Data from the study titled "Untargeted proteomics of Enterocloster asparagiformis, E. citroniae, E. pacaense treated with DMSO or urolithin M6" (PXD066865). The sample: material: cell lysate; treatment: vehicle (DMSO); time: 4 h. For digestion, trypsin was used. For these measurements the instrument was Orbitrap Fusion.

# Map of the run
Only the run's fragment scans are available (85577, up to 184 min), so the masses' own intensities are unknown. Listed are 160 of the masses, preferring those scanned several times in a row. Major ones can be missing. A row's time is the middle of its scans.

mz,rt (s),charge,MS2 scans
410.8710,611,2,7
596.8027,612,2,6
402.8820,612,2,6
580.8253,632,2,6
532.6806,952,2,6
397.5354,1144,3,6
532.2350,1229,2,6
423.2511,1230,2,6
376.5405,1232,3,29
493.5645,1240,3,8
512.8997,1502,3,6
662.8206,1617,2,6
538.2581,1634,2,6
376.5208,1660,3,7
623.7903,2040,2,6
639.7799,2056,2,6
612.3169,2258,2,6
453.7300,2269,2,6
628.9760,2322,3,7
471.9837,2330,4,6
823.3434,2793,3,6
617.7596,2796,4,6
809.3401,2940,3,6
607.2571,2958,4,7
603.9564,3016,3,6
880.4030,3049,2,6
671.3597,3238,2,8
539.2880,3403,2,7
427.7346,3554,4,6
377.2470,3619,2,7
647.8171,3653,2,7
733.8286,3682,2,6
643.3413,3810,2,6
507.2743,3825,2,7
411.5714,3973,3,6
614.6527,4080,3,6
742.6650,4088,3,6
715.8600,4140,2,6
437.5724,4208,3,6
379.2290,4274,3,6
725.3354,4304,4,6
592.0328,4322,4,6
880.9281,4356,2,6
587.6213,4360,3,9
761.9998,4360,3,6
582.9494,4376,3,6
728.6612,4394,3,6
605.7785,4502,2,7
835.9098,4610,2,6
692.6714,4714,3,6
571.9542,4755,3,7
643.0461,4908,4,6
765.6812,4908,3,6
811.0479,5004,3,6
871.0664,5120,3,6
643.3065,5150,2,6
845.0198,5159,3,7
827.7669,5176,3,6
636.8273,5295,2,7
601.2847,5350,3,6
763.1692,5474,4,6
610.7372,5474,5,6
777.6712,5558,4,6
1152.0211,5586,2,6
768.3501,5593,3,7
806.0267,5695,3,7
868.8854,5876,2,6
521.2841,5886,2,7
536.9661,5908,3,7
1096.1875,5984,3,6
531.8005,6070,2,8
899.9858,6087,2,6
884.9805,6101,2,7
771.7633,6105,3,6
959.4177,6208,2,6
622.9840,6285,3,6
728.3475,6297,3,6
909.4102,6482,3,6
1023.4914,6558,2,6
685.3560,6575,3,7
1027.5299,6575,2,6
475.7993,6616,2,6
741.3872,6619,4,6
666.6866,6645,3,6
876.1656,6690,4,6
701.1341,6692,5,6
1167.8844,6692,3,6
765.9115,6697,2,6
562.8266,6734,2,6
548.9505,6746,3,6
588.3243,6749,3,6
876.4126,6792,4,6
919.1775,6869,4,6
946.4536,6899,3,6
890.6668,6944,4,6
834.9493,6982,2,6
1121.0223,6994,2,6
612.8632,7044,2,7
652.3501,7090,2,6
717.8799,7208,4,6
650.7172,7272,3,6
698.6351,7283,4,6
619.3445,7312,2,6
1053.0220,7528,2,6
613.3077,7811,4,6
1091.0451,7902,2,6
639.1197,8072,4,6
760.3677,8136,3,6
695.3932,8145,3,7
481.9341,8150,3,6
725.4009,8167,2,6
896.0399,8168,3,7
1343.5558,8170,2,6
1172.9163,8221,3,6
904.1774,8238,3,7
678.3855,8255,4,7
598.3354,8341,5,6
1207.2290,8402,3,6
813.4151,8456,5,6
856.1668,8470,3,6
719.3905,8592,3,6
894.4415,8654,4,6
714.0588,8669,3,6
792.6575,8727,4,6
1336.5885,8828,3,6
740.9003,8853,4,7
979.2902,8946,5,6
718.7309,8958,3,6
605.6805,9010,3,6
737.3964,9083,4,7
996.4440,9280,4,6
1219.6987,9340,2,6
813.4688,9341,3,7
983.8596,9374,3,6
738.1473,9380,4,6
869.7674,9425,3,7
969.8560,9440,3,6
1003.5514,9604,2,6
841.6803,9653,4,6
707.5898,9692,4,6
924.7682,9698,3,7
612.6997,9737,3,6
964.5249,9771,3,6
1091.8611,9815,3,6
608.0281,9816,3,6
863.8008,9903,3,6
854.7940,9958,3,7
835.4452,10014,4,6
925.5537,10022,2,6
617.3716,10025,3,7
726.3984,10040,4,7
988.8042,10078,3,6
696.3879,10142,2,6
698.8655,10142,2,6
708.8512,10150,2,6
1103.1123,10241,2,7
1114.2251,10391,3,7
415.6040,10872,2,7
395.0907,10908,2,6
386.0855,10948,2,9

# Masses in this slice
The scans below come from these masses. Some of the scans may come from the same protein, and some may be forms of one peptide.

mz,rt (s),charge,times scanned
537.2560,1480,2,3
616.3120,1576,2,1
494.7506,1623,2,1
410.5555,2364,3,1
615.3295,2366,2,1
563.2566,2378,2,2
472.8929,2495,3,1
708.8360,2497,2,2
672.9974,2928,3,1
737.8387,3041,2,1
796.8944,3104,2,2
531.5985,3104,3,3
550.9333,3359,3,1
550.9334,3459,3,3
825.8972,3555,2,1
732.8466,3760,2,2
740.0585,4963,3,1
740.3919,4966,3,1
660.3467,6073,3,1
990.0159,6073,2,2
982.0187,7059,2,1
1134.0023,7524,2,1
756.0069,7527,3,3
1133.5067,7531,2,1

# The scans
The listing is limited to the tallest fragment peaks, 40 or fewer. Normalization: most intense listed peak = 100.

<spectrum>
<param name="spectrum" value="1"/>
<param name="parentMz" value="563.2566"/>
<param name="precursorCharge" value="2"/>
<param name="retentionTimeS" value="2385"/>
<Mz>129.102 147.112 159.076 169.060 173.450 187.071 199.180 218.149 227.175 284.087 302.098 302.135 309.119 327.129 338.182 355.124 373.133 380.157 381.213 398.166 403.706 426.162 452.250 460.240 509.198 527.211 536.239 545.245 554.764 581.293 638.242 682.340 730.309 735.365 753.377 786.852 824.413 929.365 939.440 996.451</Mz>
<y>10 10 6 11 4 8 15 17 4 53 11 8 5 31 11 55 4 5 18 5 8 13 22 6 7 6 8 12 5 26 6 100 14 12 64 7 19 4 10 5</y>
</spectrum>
Match: EGDAATEAYAK
Certainty: almost certain, 99%
Interpreted peaks:
y1-H2O: 129.102
y1: 147.112
a2: 159.076
b2-H2O: 169.060
b2: 187.071
y2: 218.149
b3-H2O: 284.087
b3: 302.098
internal-ATE: 302.135
b4-H2O: 355.124
b4: 373.133
y3: 381.213
y8-H2O²⁺: 403.706
b5-H2O: 426.162
y4: 452.250
b6-H2O: 527.211
y5: 581.293
y6: 682.340
y7-H2O: 735.365
y7: 753.377
y8: 824.413
y9: 939.440

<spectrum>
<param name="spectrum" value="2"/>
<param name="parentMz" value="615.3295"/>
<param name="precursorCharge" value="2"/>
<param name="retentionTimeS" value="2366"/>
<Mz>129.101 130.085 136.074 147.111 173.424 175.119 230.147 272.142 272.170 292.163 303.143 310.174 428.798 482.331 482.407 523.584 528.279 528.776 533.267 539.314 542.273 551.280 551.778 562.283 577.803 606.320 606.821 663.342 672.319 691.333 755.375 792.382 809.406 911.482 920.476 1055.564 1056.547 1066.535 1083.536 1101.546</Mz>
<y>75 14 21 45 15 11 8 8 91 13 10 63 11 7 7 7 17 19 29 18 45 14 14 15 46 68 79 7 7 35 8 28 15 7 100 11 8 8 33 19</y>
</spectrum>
Match: YRIEETKYK
Certainty: highly likely, 95%
Interpreted peaks:
y1-H2O: 129.101
y1-NH3: 130.085
Y immonium: 136.074
y1: 147.111
internal-TK: 230.147
y2-H2O: 292.163
b2-NH3: 303.143
y2: 310.174
b8-H2O²⁺: 533.267
y4: 539.314
b8²⁺: 542.273
parent-H2O²⁺: 606.320
parent-H2O²⁺ M+1: 606.821
a5: 663.342
b5: 691.333
b6: 792.382
b7: 920.476
b8: 1083.536

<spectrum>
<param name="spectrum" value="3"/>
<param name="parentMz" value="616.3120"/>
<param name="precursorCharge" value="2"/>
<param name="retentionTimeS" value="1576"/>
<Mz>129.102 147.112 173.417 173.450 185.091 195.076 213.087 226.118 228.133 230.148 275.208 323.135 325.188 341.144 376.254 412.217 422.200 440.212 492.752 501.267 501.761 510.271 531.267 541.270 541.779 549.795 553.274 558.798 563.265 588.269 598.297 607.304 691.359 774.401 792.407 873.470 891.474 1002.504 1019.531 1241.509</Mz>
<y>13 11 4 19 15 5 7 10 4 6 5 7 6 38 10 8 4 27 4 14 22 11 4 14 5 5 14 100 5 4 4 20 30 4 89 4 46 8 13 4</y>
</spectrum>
Match: DPQVTGEETKK
Certainty: almost certain, 99%
Interpreted peaks:
y1-H2O: 129.102
y1: 147.112
a2: 185.091
b2-H2O: 195.076
b2: 213.087
internal-PQ: 226.118
internal-QV: 228.133
internal-TK: 230.148
y2: 275.208
b3-H2O: 323.135
internal-PQV: 325.188
b3: 341.144
y3: 376.254
a4: 412.217
b4-H2O: 422.200
b4: 440.212
y9-H2O²⁺: 501.267
y9-NH3²⁺: 501.761
y9²⁺: 510.271
y10-H2O²⁺: 549.795
y10²⁺: 558.798
parent-H2O²⁺: 607.304
y6: 691.359
y7-H2O: 774.401
y7: 792.407
y8-H2O: 873.470
y8: 891.474
y9-NH3: 1002.504
y9: 1019.531

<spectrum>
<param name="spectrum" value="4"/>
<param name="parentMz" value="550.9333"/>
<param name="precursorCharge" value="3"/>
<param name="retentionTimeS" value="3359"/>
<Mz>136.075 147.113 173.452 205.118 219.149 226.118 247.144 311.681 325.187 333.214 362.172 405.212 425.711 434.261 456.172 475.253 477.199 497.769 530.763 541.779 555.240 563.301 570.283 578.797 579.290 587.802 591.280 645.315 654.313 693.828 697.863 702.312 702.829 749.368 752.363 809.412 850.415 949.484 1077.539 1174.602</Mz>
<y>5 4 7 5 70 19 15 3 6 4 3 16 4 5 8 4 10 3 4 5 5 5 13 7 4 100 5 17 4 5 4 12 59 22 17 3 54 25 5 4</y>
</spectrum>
Match: FVDDPQVTGEETK[Carboxymethyl]K
Certainty: about even, 40%
Could also be: FVDDPQVTGEETKK[Carboxymethyl] - less likely, 35%; something else - less likely, 25%
Localization is not certain.
Interpreted peaks, taking the likeliest candidate:
y1: 147.113
a2: 219.149
internal-PQ: 226.118
b2: 247.144
internal-PQV: 325.187
y2: 333.214
b3: 362.172
y7²⁺: 425.711
y3: 434.261
internal-DDPQ: 456.172
b4: 477.199
y9-NH3²⁺: 530.763
y4: 563.301
y10-H2O²⁺: 578.797
y10-NH3²⁺: 579.290
y10²⁺: 587.802
y11²⁺: 645.315
y12-H2O²⁺: 693.828
b6: 702.312
y12²⁺: 702.829
y6: 749.368
y13²⁺: 752.363
y7: 850.415
y8: 949.484
y9: 1077.539
y10: 1174.602

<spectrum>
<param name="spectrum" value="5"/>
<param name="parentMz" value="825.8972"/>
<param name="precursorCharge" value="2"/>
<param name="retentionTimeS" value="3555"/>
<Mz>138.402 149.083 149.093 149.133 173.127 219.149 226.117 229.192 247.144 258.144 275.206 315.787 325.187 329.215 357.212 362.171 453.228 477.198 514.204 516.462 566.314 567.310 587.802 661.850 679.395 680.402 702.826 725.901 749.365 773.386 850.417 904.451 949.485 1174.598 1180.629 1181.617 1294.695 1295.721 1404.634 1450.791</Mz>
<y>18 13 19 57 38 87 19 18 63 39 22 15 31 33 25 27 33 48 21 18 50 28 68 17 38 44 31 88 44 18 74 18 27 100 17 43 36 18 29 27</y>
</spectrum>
Match: not identified

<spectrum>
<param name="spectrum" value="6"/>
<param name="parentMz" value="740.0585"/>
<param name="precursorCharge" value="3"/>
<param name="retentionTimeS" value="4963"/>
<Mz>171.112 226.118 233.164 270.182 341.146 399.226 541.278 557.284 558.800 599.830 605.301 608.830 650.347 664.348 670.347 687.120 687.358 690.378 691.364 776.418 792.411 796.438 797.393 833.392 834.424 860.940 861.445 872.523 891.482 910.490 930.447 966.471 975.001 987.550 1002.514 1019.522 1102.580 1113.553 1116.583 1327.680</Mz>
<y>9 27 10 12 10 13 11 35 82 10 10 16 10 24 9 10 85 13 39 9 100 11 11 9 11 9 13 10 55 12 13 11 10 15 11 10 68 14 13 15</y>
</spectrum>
Compared with scan 3, this peptide measures about 986.54 Da heavier. Recurring here: that scan's y6, y7, y8, y9 and y10²⁺. Moved by the same mass: scan 3's b3 to 1327.680 (b12 here).
Match: LGVEVKFVDDPQVTGEETKK
Certainty: almost certain, 99%
Interpreted peaks:
b2: 171.112
internal-PQ: 226.118
b3: 270.182
internal-DPQ: 341.146
b4: 399.226
y10²⁺: 558.800
b12²⁺: 664.348
y6: 691.364
y7: 792.411
y15²⁺: 860.940
y15²⁺ M+1: 861.445
b8: 872.523
y8: 891.482
y16²⁺: 910.490
y17-NH3²⁺: 966.471
y17²⁺: 975.001
b9: 987.550
y9-NH3: 1002.514
y9: 1019.522
b10: 1102.580
y10: 1116.583
b12: 1327.680

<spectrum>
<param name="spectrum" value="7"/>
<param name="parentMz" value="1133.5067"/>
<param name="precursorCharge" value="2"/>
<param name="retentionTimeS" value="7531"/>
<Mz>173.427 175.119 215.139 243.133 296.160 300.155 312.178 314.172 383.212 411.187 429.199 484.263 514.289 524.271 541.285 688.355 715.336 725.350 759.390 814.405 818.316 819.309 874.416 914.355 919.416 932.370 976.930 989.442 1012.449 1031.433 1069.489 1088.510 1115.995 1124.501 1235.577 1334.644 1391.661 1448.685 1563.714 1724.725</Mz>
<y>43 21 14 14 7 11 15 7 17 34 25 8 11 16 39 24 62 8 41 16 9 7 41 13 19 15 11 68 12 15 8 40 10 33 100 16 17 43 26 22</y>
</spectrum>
Match: ELADLC[+58.0055]DGGVFVDDAFGTAHR
Certainty: highly likely, 90%
Interpreted peaks:
y1: 175.119
a2: 215.139
b2: 243.133
b3-H2O: 296.160
internal-LAD: 300.155
y2: 312.178
b3: 314.172
y3: 383.212
b4-H2O: 411.187
b4: 429.199
y4: 484.263
b5-H2O: 524.271
y5: 541.285
y6: 688.355
y7: 759.390
b7: 818.316
y8: 874.416
b9-H2O: 914.355
y17²⁺: 919.416
b9: 932.370
y18²⁺: 976.930
y9: 989.442
y19²⁺: 1012.449
b10: 1031.433
y10: 1088.510
parent-H2O²⁺: 1124.501
y11: 1235.577
y12: 1334.644
y13: 1391.661
y14: 1448.685
y15: 1563.714
y16: 1724.725

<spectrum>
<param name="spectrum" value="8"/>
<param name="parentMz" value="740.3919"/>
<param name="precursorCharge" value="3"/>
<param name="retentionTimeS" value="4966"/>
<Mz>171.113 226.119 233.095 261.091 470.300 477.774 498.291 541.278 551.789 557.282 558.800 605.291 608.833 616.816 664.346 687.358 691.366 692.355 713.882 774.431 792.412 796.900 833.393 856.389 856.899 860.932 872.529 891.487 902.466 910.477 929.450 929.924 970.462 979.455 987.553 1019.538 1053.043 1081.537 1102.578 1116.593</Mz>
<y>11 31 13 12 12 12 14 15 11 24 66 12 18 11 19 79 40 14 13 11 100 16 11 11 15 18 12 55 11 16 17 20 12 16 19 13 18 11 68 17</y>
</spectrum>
Match: LGVEVKFVDDPQVTGEETKK as its M+1 isotope
Certainty: almost certain, 99%
Interpreted peaks:
b2: 171.113
internal-PQ: 226.119
a5: 470.300
b5: 498.291
b10²⁺: 551.789
y10²⁺: 558.800
b12²⁺: 664.346
y6: 691.366
b13²⁺: 713.882
y7: 792.412
y14²⁺: 796.900
y15²⁺: 860.932
b8: 872.529
y8: 891.487
y16²⁺: 910.477
b9: 987.553
y9: 1019.538
y19²⁺: 1053.043
b10: 1102.578
y10: 1116.593

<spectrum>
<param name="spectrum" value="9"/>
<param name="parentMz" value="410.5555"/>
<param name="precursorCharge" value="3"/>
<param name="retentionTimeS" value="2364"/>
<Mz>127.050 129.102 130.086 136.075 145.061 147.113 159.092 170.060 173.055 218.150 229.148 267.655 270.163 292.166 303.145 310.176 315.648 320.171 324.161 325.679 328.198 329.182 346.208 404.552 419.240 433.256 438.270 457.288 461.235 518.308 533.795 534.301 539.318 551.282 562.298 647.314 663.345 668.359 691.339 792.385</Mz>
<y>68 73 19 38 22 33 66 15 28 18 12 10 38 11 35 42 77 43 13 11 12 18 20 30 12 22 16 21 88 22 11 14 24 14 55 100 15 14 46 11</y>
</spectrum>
Same neutral mass as scan 2, in a different charge state and at about the same time. Recurring here: scan 2's b5, b6, y1, y2 and y4.
Match: YRIEETKYK
Certainty: almost certain, 99%
Interpreted peaks:
y1-H2O: 129.102
y1-NH3: 130.086
Y immonium: 136.075
y1: 147.113
y4²⁺: 270.163
y2-H2O: 292.166
b2-NH3: 303.145
y2: 310.176
b2: 320.171
y5-H2O²⁺: 325.679
parent-H2O³⁺: 404.552
b3: 433.256
y3: 438.270
y8²⁺: 533.795
a4: 534.301
y4: 539.318
b4: 562.298
a5: 663.345
y5: 668.359
b5: 691.339
b6: 792.385

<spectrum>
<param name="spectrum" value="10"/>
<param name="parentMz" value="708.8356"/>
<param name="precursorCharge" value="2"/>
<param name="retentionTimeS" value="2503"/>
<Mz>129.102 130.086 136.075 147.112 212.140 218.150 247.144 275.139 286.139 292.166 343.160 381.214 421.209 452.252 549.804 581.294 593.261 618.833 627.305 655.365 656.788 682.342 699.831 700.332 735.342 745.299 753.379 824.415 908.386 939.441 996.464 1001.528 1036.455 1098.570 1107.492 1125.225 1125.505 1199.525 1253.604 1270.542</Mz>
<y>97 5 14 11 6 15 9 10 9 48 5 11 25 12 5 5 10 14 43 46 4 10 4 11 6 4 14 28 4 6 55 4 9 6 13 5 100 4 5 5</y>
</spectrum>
Relative to scan 1, this peptide measures about 291.16 Da heavier. The peaks in common include scan 1's y2, y3, y4, y5, y6, y7, y8 and y9. Moved by the same mass: that scan's b3 to 593.261 (b5 here).
Match: YKEGDAATEAYAK
Certainty: almost certain, 99%
Interpreted peaks:
y1-H2O: 129.102
y1-NH3: 130.086
Y immonium: 136.075
y1: 147.112
y2: 218.150
b2-NH3: 275.139
b2: 292.166
y3: 381.214
b3: 421.209
y4: 452.252
y5: 581.294
b5: 593.261
y12²⁺: 627.305
y6: 682.342
parent-H2O²⁺: 699.831
y7: 753.379
y8: 824.415
y9: 939.441
y10: 996.464
b10: 1036.455
y11-H2O: 1107.492
y11: 1125.505
b11: 1199.525
y12: 1253.604

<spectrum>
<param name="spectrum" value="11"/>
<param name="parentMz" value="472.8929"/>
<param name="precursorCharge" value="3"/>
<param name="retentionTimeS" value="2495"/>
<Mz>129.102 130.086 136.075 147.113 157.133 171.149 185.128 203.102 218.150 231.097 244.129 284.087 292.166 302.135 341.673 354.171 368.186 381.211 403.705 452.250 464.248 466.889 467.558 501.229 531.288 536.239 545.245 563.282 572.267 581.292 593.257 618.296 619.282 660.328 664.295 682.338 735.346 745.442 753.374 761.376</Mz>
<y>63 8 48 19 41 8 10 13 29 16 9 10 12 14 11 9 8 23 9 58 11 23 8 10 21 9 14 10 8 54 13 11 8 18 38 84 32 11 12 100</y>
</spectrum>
Same neutral mass as scan 10, in a different charge state and at about the same time. Recurring here: scan 10's b5, y1, y2, y3, y4, y5, y6 and y7.
Match: YKEGDAATEAYAK
Certainty: almost certain, 99%
Interpreted peaks:
y1-H2O: 129.102
y1-NH3: 130.086
Y immonium: 136.075
y1: 147.113
internal-TE-CO: 203.102
y2: 218.150
internal-TE: 231.097
internal-AAT: 244.129
b2: 292.166
internal-ATE: 302.135
y6²⁺: 341.673
y7-H2O²⁺: 368.186
y3: 381.211
y8-H2O²⁺: 403.705
y4: 452.250
parent-H2O³⁺: 466.889
y5-H2O: 563.282
y5: 581.292
b5: 593.257
y12-H2O²⁺: 618.296
b6: 664.295
y6: 682.338
y7: 753.374

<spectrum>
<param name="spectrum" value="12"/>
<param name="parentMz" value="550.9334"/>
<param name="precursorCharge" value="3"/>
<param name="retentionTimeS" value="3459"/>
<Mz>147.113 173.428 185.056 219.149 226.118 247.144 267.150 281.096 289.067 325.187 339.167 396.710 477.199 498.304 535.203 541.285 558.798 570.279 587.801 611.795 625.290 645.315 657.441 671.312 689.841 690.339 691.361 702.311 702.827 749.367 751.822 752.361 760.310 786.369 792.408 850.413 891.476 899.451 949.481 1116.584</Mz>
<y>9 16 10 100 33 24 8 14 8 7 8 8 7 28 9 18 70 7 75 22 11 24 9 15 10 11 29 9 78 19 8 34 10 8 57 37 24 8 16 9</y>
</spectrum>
Match: not identified

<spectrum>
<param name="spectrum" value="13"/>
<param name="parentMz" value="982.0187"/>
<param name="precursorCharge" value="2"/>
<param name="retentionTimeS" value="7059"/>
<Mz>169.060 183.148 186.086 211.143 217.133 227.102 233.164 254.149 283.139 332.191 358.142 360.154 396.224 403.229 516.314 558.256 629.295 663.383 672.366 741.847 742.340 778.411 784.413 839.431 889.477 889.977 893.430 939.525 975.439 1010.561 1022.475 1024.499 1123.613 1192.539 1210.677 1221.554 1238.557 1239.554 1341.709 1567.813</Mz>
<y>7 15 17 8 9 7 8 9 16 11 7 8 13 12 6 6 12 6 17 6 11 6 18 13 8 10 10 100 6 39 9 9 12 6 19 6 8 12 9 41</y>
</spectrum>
Match: GQPLPEMSLAPVAPALSER
Certainty: highly likely, 90%
Interpreted peaks:
b2-NH3: 169.060
internal-PL-CO: 183.148
b2: 186.086
internal-PL: 211.143
internal-PE: 227.102
b3: 283.139
internal-PEM: 358.142
b4: 396.224
internal-PEMSL: 558.256
internal-PEMSLA: 629.295
y6: 672.366
y15²⁺: 784.413
y17²⁺: 889.477
y17²⁺ M+1: 889.977
y9: 939.525
y10: 1010.561
y12: 1210.677
y13: 1341.709
y15: 1567.813

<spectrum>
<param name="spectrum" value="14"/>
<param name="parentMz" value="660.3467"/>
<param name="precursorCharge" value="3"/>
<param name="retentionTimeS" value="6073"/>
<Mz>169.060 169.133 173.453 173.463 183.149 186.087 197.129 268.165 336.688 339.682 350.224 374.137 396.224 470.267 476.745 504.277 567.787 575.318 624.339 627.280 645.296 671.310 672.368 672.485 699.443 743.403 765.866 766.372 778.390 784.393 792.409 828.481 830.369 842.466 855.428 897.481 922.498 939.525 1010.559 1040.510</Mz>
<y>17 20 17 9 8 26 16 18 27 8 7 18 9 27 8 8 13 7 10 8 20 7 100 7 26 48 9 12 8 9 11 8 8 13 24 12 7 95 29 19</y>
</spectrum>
Compared with scan 13, this peptide measures about 16.00 Da heavier. The peaks in common include scan 13's b2, b4, y6, y9 and y10. Moved by the same mass, divided by the ion's charge: that scan's y15²⁺ to 792.409, y17²⁺ to 897.481.
Match: GQPLPEM[Oxidation]SLAPVAPALSER
Certainty: almost certain, 99%
Interpreted peaks:
b2-NH3: 169.060
internal-PV-CO: 169.133
b2: 186.087
internal-PV: 197.129
internal-APV: 268.165
y6²⁺: 336.688
internal-PEM[Oxidation]: 374.137
b4: 396.224
y9²⁺: 470.267
y4: 504.277
y5: 575.318
internal-PEM[Oxidation]SLA: 645.296
internal-PLPEM[Oxidation]S: 671.310
y6: 672.368
y7: 743.403
y15²⁺: 792.409
y8: 842.466
y17²⁺: 897.481
y9-NH3: 922.498
y9: 939.525
y10: 1010.559
b10: 1040.510

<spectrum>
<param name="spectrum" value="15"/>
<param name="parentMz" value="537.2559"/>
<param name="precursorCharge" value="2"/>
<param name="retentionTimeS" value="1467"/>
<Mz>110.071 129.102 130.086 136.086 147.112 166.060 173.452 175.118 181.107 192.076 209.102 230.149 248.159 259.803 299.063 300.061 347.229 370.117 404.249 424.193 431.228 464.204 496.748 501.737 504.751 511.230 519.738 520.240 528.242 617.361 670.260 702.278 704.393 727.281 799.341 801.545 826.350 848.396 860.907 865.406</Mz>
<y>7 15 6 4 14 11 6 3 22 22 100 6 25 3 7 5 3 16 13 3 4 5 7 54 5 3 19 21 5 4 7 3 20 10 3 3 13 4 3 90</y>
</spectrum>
Match: AHC[+58.0055]SNVGVTK
Certainty: highly likely, 90%
Interpreted peaks:
H immonium: 110.071
y1-H2O: 129.102
y1-NH3: 130.086
y1: 147.112
a2: 181.107
b2: 209.102
y2-H2O: 230.149
y2: 248.159
y3: 347.229
b3: 370.117
y4: 404.249
b9²⁺: 464.204
y9²⁺: 501.737
y6: 617.361
b6: 670.260
y7: 704.393
b7: 727.281
b8: 826.350
y8: 865.406

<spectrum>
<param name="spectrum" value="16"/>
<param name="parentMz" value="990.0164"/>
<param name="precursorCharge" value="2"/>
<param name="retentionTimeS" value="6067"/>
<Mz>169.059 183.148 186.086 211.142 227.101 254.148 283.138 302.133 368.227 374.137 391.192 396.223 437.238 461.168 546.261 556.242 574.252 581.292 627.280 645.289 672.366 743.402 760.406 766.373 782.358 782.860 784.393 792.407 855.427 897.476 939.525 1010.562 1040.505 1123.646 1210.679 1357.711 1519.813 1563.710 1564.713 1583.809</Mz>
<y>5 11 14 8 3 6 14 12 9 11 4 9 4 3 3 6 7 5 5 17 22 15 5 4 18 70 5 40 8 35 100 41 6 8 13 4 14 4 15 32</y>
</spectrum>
Same neutral mass as scan 14, in a different charge state and at about the same time. Shared peaks include that scan's b4, b10, y6, y7, y9, y10, y15²⁺ and y17²⁺.
Match: GQPLPEM[Oxidation]SLAPVAPALSER
Certainty: almost certain, 99%
Interpreted peaks:
b2-NH3: 169.059
internal-PL-CO: 183.148
b2: 186.086
internal-PL: 211.142
internal-PE: 227.101
b3: 283.138
a4: 368.227
internal-PEM[Oxidation]: 374.137
y3: 391.192
b4: 396.223
internal-PLPE: 437.238
internal-PEM[Oxidation]S: 461.168
internal-PEM[Oxidation]SL: 574.252
internal-PEM[Oxidation]SLA: 645.289
y6: 672.366
y7: 743.402
y15-CH4SO²⁺: 760.406
y15²⁺: 792.407
y17²⁺: 897.476
y9: 939.525
y10: 1010.562
b10: 1040.505
y11: 1123.646
y12: 1210.679
y13: 1357.711
y15-CH4SO: 1519.813
y15: 1583.809

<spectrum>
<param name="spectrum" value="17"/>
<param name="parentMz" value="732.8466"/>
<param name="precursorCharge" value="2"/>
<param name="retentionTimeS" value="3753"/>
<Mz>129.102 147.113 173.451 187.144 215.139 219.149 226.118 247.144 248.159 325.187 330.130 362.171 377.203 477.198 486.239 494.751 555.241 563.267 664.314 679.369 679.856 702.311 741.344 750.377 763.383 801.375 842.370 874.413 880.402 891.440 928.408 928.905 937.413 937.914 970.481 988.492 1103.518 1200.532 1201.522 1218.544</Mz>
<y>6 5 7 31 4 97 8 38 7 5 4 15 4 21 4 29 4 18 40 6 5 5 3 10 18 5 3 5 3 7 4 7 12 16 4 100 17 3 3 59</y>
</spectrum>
Match: FVDDPQVTGEETK
Certainty: almost certain, 99%
Interpreted peaks:
y1-H2O: 129.102
y1: 147.113
a2: 219.149
internal-PQ: 226.118
b2: 247.144
y2: 248.159
internal-PQV: 325.187
internal-VDD: 330.130
b3: 362.171
y3: 377.203
b4: 477.198
y9-NH3²⁺: 486.239
y9²⁺: 494.751
y5: 563.267
y6: 664.314
b6: 702.311
y7: 763.383
b7: 801.375
y8-NH3: 874.413
y8: 891.440
y9-H2O: 970.481
y9: 988.492
y10: 1103.518
y11-H2O: 1200.532
y11-NH3: 1201.522
y11: 1218.544

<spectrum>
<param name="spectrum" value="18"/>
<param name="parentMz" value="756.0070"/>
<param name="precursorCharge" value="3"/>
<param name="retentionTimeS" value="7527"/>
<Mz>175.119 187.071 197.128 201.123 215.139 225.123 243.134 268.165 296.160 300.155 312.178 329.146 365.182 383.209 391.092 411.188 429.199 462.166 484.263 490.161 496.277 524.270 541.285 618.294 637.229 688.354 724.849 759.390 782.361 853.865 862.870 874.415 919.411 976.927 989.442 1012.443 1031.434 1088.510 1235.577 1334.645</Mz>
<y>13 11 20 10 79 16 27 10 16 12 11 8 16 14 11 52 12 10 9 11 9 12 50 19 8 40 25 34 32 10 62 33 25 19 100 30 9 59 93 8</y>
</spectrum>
The same neutral mass as scan 7, in a different charge state and at about the same time. Recurring here: that scan's y8, y9, y10, y11, y12, y17²⁺, y18²⁺ and y19²⁺.
Match: ELADLC[+58.0055]DGGVFVDDAFGTAHR
Certainty: highly likely, 90%
Interpreted peaks:
y1: 175.119
internal-AD: 187.071
a2: 215.139
b2-H2O: 225.123
b2: 243.134
b3-H2O: 296.160
internal-LAD: 300.155
y2: 312.178
internal-DGGV: 329.146
internal-C[+58.0055]DGG: 391.092
b4-H2O: 411.188
b4: 429.199
y4: 484.263
b5-H2O: 524.270
y5: 541.285
y11²⁺: 618.294
y6: 688.354
y14²⁺: 724.849
y7: 759.390
y15²⁺: 782.361
y16-H2O²⁺: 853.865
y16²⁺: 862.870
y8: 874.415
y17²⁺: 919.411
y18²⁺: 976.927
y9: 989.442
y19²⁺: 1012.443
b10: 1031.434
y10: 1088.510
y11: 1235.577
y12: 1334.645

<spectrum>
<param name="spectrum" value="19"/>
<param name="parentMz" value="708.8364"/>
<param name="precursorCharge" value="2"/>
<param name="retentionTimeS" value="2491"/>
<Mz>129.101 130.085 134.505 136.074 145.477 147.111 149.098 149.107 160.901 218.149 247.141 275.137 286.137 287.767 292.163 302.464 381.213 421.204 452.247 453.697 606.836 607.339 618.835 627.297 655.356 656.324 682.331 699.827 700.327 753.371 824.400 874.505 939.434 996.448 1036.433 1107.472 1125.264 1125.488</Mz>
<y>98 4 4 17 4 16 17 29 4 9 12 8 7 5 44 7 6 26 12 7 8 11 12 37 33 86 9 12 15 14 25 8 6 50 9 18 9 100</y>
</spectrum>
The same neutral mass as scan 11, at another charge and at about the same time. The peaks in common include that scan's b2, y1, y2, y3, y4, y6 and y7.
Match: YKEGDAATEAYAK
Certainty: almost certain, 99%
Interpreted peaks:
y1-H2O: 129.101
y1-NH3: 130.085
Y immonium: 136.074
y1: 147.111
y2: 218.149
b2-NH3: 275.137
b2: 292.163
y3: 381.213
b3: 421.204
y4: 452.247
y12²⁺: 627.297
y6: 682.331
parent-H2O²⁺: 699.827
parent-NH3²⁺: 700.327
y7: 753.371
y8: 824.400
y9: 939.434
y10: 996.448
b10: 1036.433
y11-H2O: 1107.472
y11: 1125.488

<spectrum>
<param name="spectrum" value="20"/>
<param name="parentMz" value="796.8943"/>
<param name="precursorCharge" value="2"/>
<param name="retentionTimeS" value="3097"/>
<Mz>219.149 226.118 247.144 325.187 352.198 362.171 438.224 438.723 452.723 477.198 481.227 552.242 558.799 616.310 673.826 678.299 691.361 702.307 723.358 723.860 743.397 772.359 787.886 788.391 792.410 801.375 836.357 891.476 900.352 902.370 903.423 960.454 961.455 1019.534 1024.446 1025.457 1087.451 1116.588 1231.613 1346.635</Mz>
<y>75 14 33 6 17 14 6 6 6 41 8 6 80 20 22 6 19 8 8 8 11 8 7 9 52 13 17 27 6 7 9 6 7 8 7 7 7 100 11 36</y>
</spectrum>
Compared with scan 17, the neutral mass is about 128.10 Da heavier. Shared peaks include scan 17's b2, b3, b4, b6 and b7. Shifted by that mass: that scan's y5 to 691.361 (y6 here), y6 to 792.410 (y7 here), y7 to 891.476 (y8 here), y8 to 1019.534 (y9 here), y9 to 1116.588 (y10 here).
Match: FVDDPQVTGEETKK
Certainty: almost certain, 99%
Interpreted peaks:
a2: 219.149
internal-PQ: 226.118
b2: 247.144
internal-PQV: 325.187
b3: 362.171
b4: 477.198
y10²⁺: 558.799
y11²⁺: 616.310
y12²⁺: 673.826
y6: 691.361
b6: 702.307
y13²⁺: 723.358
y13²⁺ M+1: 723.860
parent-H2O²⁺: 787.886
parent-H2O²⁺ M+1: 788.391
y7: 792.410
b7: 801.375
y8: 891.476
y9: 1019.534
y10: 1116.588
y11: 1231.613
y12: 1346.635

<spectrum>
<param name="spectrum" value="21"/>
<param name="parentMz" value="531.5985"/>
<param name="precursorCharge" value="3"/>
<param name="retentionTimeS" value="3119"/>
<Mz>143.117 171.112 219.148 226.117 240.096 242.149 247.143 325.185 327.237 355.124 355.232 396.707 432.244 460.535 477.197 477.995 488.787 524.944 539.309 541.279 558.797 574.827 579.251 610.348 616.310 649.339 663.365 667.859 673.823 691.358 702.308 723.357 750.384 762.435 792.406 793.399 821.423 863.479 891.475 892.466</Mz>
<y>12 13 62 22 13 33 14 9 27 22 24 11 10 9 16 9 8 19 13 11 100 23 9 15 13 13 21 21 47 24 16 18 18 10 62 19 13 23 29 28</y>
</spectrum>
Same neutral mass as scan 20, in a different charge state and at about the same time. Shared peaks include scan 20's b6, y6, y7, y8, y10²⁺, y11²⁺, y12²⁺ and y13²⁺.
Match: FVDDPQVTGEETKK
Certainty: almost certain, 99%
Interpreted peaks:
a2: 219.148
internal-PQ: 226.117
b2: 247.143
internal-PQV: 325.185
y7²⁺: 396.707
b4: 477.197
y10²⁺: 558.797
y11²⁺: 616.310
y12²⁺: 673.823
y6: 691.358
b6: 702.308
y13²⁺: 723.357
y7: 792.406
y8: 891.475

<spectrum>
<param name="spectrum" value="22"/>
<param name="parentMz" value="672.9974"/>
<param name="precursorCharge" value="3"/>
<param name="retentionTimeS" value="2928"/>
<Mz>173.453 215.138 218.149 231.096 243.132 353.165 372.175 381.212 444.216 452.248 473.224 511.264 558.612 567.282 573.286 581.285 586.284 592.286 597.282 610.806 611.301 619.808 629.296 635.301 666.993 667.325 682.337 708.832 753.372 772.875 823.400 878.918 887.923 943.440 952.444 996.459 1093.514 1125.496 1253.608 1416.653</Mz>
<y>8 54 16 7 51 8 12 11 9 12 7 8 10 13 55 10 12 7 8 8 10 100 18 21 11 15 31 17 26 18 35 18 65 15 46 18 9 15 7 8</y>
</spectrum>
Compared with scan 19, this peptide measures about 600.31 Da heavier. The peaks in common include scan 19's y2, y3, y4, y6, y7, y10 and y11.
Match: IEETKYKEGDAATEAYAK
Certainty: almost certain, 99%
Interpreted peaks:
a2: 215.138
y2: 218.149
internal-ET: 231.096
b2: 243.132
b3: 372.175
y3: 381.212
y4: 452.248
b4: 473.224
b8²⁺: 511.264
y5: 581.285
y16³⁺: 592.286
b10²⁺: 597.282
y17³⁺: 635.301
parent-H2O³⁺: 666.993
parent-NH3³⁺: 667.325
y6: 682.337
y13²⁺: 708.832
y7: 753.372
y14²⁺: 772.875
y15²⁺: 823.400
y16-H2O²⁺: 878.918
y16²⁺: 887.923
y17-H2O²⁺: 943.440
y17²⁺: 952.444
y10: 996.459
y11: 1125.496
y12: 1253.608
y13: 1416.653

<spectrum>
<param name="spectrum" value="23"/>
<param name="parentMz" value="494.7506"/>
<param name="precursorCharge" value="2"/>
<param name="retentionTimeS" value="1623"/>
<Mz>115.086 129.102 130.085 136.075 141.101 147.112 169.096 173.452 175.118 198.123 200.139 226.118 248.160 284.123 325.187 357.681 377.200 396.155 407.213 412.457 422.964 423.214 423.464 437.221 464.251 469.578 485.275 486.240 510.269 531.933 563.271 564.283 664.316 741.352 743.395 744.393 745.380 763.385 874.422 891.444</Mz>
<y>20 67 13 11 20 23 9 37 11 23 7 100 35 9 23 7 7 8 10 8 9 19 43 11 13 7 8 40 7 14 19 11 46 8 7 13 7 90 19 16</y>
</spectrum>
Relative to scan 17, this peptide measures about 476.19 Da lighter. Recurring here: scan 17's y1, y2, y3, y5, y6, y7 and y8. Shifted by that mass: scan 17's b6 to 226.118 (b2 here), b7 to 325.187 (b3 here).
Match: PQVTGEETK
Certainty: almost certain, 99%
Interpreted peaks:
y1-H2O: 129.102
y1-NH3: 130.085
y1: 147.112
a2: 198.123
b2: 226.118
y2: 248.160
b3: 325.187
y3: 377.200
y8-H2O²⁺: 437.221
parent-NH3²⁺: 486.240
y5: 563.271
y6: 664.316
b7: 741.352
y7-H2O: 745.380
y7: 763.385
y8-NH3: 874.422
y8: 891.444

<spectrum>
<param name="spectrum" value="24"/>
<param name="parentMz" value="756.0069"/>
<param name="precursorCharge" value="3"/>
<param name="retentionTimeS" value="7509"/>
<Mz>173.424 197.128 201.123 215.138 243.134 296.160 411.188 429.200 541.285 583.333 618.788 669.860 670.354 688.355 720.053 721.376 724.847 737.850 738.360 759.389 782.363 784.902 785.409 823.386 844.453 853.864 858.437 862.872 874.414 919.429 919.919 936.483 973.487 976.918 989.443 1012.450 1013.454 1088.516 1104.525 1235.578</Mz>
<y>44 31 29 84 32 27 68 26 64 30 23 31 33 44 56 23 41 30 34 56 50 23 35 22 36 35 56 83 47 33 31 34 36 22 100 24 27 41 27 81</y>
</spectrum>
Same neutral mass as scan 7, at another charge and at about the same time. Recurring here: that scan's y7, y8, y9, y10, y11, y17²⁺, y18²⁺ and y19²⁺.
Match: ELADLC[+58.0055]DGGVFVDDAFGTAHR
Certainty: highly likely, 90%
Interpreted peaks:
a2: 215.138
b2: 243.134
b3-H2O: 296.160
b4-H2O: 411.188
b4: 429.200
y5: 541.285
y6-H2O: 670.354
y6: 688.355
y14²⁺: 724.847
y7: 759.389
y15²⁺: 782.363
y16-H2O²⁺: 853.864
y16²⁺: 862.872
y8: 874.414
y17²⁺: 919.429
y18²⁺: 976.918
y9: 989.443
y19²⁺: 1012.450
y10: 1088.516
y11: 1235.578

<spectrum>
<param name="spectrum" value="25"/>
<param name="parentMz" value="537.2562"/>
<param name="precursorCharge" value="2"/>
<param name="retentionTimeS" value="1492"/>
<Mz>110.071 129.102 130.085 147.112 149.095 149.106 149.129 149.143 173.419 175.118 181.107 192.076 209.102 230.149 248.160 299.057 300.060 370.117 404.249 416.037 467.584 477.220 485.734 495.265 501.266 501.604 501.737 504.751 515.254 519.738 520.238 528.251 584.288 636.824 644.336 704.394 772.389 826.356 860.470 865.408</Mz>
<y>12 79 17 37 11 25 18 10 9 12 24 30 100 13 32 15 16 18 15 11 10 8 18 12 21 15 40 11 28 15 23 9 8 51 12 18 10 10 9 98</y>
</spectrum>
Same precursor as scan 15 and at about the same time. Shared peaks include scan 15's b3, b8, y1, y2, y4, y7, y8 and y9²⁺.
Match: AHC[+58.0055]SNVGVTK
Certainty: highly likely, 90%
Interpreted peaks:
H immonium: 110.071
y1-H2O: 129.102
y1-NH3: 130.085
y1: 147.112
a2: 181.107
b2: 209.102
y2-H2O: 230.149
y2: 248.160
b3: 370.117
y4: 404.249
y9²⁺: 501.737
parent-H2O²⁺: 528.251
y7: 704.394
b8: 826.356
y8: 865.408

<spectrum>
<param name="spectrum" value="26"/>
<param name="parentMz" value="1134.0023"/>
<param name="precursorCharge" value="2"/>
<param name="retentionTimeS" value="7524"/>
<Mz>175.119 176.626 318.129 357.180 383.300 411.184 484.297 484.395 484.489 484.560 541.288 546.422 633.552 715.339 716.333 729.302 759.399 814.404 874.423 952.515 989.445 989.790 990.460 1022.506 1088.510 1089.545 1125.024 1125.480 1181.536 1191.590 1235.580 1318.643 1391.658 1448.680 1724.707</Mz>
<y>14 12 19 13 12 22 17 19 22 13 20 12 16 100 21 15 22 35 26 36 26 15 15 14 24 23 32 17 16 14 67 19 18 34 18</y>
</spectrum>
Match: ELADLC[+58.0055]DGGVFVDDAFGTAHR as its M+1 isotope
Certainty: highly likely, 90%
Interpreted peaks:
y1: 175.119
b4-H2O: 411.184
y5: 541.288
y14-NH3²⁺: 716.333
y7: 759.399
y8: 874.423
y9: 989.445
y10: 1088.510
y11: 1235.580
y13: 1391.658
y14: 1448.680
y16: 1724.707

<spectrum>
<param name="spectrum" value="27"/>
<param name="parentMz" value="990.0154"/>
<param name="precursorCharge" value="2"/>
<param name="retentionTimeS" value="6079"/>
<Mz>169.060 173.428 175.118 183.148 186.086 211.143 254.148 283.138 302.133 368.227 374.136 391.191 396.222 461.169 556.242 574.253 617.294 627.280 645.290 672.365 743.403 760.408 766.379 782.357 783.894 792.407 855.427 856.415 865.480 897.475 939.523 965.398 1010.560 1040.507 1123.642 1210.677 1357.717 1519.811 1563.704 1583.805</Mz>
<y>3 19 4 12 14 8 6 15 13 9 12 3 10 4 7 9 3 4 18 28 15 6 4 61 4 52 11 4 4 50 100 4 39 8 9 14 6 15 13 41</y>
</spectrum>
Same precursor as scan 16 and at about the same time. Recurring here: that scan's y9, y10, y11, y12, y13, y15, y15²⁺ and y17²⁺.
Match: GQPLPEM[Oxidation]SLAPVAPALSER
Certainty: almost certain, 99%
Interpreted peaks:
b2-NH3: 169.060
y1: 175.118
internal-PL-CO: 183.148
b2: 186.086
internal-PL: 211.143
b3: 283.138
a4: 368.227
internal-PEM[Oxidation]: 374.136
y3: 391.191
b4: 396.222
internal-PEM[Oxidation]S: 461.169
internal-PEM[Oxidation]SL: 574.253
internal-PEM[Oxidation]SLA: 645.290
y6: 672.365
y7: 743.403
y15-CH4SO²⁺: 760.408
y15-NH3²⁺: 783.894
y15²⁺: 792.407
y17-CH4SO²⁺: 865.480
y17²⁺: 897.475
y9: 939.523
y10: 1010.560
b10: 1040.507
y11: 1123.642
y12: 1210.677
y13: 1357.717
y15-CH4SO: 1519.811
y15: 1583.805

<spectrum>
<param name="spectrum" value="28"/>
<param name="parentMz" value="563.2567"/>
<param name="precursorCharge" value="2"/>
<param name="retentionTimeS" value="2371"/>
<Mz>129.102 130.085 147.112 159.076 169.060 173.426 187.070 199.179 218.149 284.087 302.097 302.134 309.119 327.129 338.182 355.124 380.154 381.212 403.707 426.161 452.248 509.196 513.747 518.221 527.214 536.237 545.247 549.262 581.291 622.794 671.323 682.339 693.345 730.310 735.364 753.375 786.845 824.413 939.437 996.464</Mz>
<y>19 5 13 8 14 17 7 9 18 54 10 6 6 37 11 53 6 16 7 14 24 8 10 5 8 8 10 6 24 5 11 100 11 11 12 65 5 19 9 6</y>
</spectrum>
Same precursor as scan 1 and at about the same time. The peaks in common include that scan's y2, y3, y4, y5, y6, y7, y8 and y9.
Match: EGDAATEAYAK
Certainty: almost certain, 99%
Interpreted peaks:
y1-H2O: 129.102
y1-NH3: 130.085
y1: 147.112
a2: 159.076
b2-H2O: 169.060
b2: 187.070
y2: 218.149
b3-H2O: 284.087
b3: 302.097
internal-ATE: 302.134
b4-H2O: 355.124
y3: 381.212
y8-H2O²⁺: 403.707
b5-H2O: 426.161
y4: 452.248
y5: 581.291
y6: 682.339
y7-H2O: 735.364
y7: 753.375
y8: 824.413
y9: 939.437
y10: 996.464

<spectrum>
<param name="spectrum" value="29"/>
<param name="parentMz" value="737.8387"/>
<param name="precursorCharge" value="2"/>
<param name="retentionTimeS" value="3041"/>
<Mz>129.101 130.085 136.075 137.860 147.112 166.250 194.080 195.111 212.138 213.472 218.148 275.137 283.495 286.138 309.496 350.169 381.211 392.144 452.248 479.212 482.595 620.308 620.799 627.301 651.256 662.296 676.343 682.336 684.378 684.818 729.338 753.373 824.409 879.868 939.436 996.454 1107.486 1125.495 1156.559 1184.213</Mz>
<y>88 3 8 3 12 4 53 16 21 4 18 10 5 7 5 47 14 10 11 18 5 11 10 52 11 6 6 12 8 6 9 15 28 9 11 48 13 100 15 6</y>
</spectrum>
Compared with scan 19, the neutral mass is about 58.00 Da heavier. Recurring here: scan 19's y3, y4, y6, y7, y8, y9, y10 and y11. Moved by the same mass: scan 19's b2 to 350.169, b3 to 479.212.
Match: YK[Carboxymethyl]EGDAATEAYAK
Certainty: about even, 55%
Could also be: something else - about even, 45%
Interpreted peaks:
y1-H2O: 129.101
y1-NH3: 130.085
Y immonium: 136.075
y1: 147.112
y2: 218.148
b2: 350.169
y3: 381.211
y4: 452.248
b3: 479.212
b5: 651.256
y6: 682.336
y7: 753.373
y8: 824.409
y9: 939.436
y10: 996.454
y11-H2O: 1107.486
y11: 1125.495

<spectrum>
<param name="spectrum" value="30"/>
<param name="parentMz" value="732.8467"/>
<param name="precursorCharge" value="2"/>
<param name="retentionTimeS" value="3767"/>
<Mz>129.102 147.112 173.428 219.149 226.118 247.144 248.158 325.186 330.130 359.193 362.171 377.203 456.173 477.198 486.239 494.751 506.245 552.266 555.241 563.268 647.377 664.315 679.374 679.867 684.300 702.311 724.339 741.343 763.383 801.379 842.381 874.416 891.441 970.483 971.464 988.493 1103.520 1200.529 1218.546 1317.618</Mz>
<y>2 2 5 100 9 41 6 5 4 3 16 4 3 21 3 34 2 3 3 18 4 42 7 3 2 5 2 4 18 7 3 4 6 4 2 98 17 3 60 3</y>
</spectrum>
The same precursor as scan 17 and at about the same time. Shared peaks include that scan's y5, y6, y7, y8, y9, y9²⁺, y10 and y11.
Match: FVDDPQVTGEETK
Certainty: almost certain, 99%
Interpreted peaks:
y1-H2O: 129.102
y1: 147.112
a2: 219.149
internal-PQ: 226.118
b2: 247.144
y2: 248.158
internal-PQV: 325.186
internal-VDD: 330.130
y3-H2O: 359.193
b3: 362.171
y3: 377.203
internal-DDPQ: 456.173
b4: 477.198
y9-NH3²⁺: 486.239
y9²⁺: 494.751
y4: 506.245
y10²⁺: 552.266
y5: 563.268
y6: 664.315
b6-H2O: 684.300
b6: 702.311
parent-NH3²⁺: 724.339
y7: 763.383
b7: 801.379
y8-NH3: 874.416
y8: 891.441
y9-H2O: 970.483
y9-NH3: 971.464
y9: 988.493
y10: 1103.520
y11: 1218.546
y12: 1317.618

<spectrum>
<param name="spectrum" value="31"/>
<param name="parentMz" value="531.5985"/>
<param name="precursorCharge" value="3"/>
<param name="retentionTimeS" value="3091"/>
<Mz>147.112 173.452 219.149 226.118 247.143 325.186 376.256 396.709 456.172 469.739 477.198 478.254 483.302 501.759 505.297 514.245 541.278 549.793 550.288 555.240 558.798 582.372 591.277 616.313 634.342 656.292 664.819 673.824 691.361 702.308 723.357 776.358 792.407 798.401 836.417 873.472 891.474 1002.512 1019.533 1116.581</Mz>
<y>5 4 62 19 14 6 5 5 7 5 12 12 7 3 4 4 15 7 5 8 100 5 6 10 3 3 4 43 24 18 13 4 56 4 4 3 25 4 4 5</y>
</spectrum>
The same precursor as scan 21 and at about the same time. Recurring here: scan 21's y6, y7, y7²⁺, y8, y10²⁺, y11²⁺, y12²⁺ and y13²⁺.
Match: FVDDPQVTGEETKK
Certainty: almost certain, 99%
Interpreted peaks:
y1: 147.112
a2: 219.149
internal-PQ: 226.118
b2: 247.143
internal-PQV: 325.186
y3: 376.256
y7²⁺: 396.709
internal-DDPQ: 456.172
b4: 477.198
y9-NH3²⁺: 501.759
y4: 505.297
y10-H2O²⁺: 549.793
y10-NH3²⁺: 550.288
y10²⁺: 558.798
y11²⁺: 616.313
y5: 634.342
y12-H2O²⁺: 664.819
y12²⁺: 673.824
y6: 691.361
b6: 702.308
y13²⁺: 723.357
y7: 792.407
y8-H2O: 873.472
y8: 891.474
y9-NH3: 1002.512
y9: 1019.533
y10: 1116.581

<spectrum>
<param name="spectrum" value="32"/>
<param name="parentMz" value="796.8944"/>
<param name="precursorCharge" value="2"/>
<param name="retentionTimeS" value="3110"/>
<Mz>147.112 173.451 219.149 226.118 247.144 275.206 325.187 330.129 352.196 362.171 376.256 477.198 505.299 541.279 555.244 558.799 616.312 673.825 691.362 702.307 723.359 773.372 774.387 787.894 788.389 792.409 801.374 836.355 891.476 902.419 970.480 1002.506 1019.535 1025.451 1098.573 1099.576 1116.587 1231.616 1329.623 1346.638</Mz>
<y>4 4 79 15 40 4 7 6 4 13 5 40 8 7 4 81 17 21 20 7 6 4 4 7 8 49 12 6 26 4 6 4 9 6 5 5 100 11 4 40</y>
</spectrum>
Same precursor as scan 20 and at about the same time. The peaks in common include that scan's y9, y10, y10²⁺, y11, y11²⁺, y12, y12²⁺ and y13²⁺.
Match: FVDDPQVTGEETKK
Certainty: almost certain, 99%
Interpreted peaks:
y1: 147.112
a2: 219.149
internal-PQ: 226.118
b2: 247.144
y2: 275.206
internal-PQV: 325.187
internal-VDD: 330.129
b3: 362.171
y3: 376.256
b4: 477.198
y4: 505.299
y10²⁺: 558.799
y11²⁺: 616.312
y12²⁺: 673.825
y6: 691.362
b6: 702.307
y13²⁺: 723.359
parent-H2O²⁺: 787.894
parent-H2O²⁺ M+1: 788.389
y7: 792.409
b7: 801.374
y8: 891.476
b8: 902.419
y9-NH3: 1002.506
y9: 1019.535
y10-H2O: 1098.573
y10-H2O M+1: 1099.576
y10: 1116.587
y11: 1231.616
y12-NH3: 1329.623
y12: 1346.638

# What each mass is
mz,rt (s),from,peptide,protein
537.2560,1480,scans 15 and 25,AHC[+58.0055]SNVGVTK,pgk
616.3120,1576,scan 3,DPQVTGEETKK,pgk
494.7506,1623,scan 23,PQVTGEETK,pgk
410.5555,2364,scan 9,YRIEETKYK,pgk
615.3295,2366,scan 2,YRIEETKYK,pgk
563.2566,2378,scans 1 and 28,EGDAATEAYAK,pgk
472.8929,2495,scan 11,YKEGDAATEAYAK,pgk
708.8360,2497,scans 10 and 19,YKEGDAATEAYAK,pgk
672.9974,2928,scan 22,IEETKYKEGDAATEAYAK,pgk
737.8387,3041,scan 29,YK[Carboxymethyl]EGDAATEAYAK (uncertain),"pgk, if the peptide is right"
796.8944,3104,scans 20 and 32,FVDDPQVTGEETKK,pgk
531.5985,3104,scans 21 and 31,FVDDPQVTGEETKK,pgk
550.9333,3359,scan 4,FVDDPQVTGEETK[Carboxymethyl]K (only a guess),"pgk, if the peptide is right"
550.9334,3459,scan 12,unassigned,-
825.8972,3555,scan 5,unassigned,-
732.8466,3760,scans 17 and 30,FVDDPQVTGEETK,pgk
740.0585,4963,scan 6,LGVEVKFVDDPQVTGEETKK,pgk
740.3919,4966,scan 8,LGVEVKFVDDPQVTGEETKK as its M+1 isotope,pgk
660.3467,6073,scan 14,GQPLPEM[Oxidation]SLAPVAPALSER,pgk
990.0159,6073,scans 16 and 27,GQPLPEM[Oxidation]SLAPVAPALSER,pgk
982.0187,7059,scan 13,GQPLPEMSLAPVAPALSER,pgk
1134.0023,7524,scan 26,ELADLC[+58.0055]DGGVFVDDAFGTAHR as its M+1 isotope,pgk
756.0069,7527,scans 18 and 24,ELADLC[+58.0055]DGGVFVDDAFGTAHR,pgk
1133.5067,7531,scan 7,ELADLC[+58.0055]DGGVFVDDAFGTAHR,pgk

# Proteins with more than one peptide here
- Scans 1, 2, 3, 6, 7, 8, 9, 10, 11, 13, 14, 15, 16, 17, 18, 19, 20, 21, 22, 23, 24, 25, 26, 27, 28, 30, 31 and 32: 12 peptides of Phosphoglycerate kinase (pgk, C0CYP0, [Clostridium] asparagiforme). These scans cover residues 67-105 and 123-173 of its 405 residues. Scans 4 and 29 may belong here too.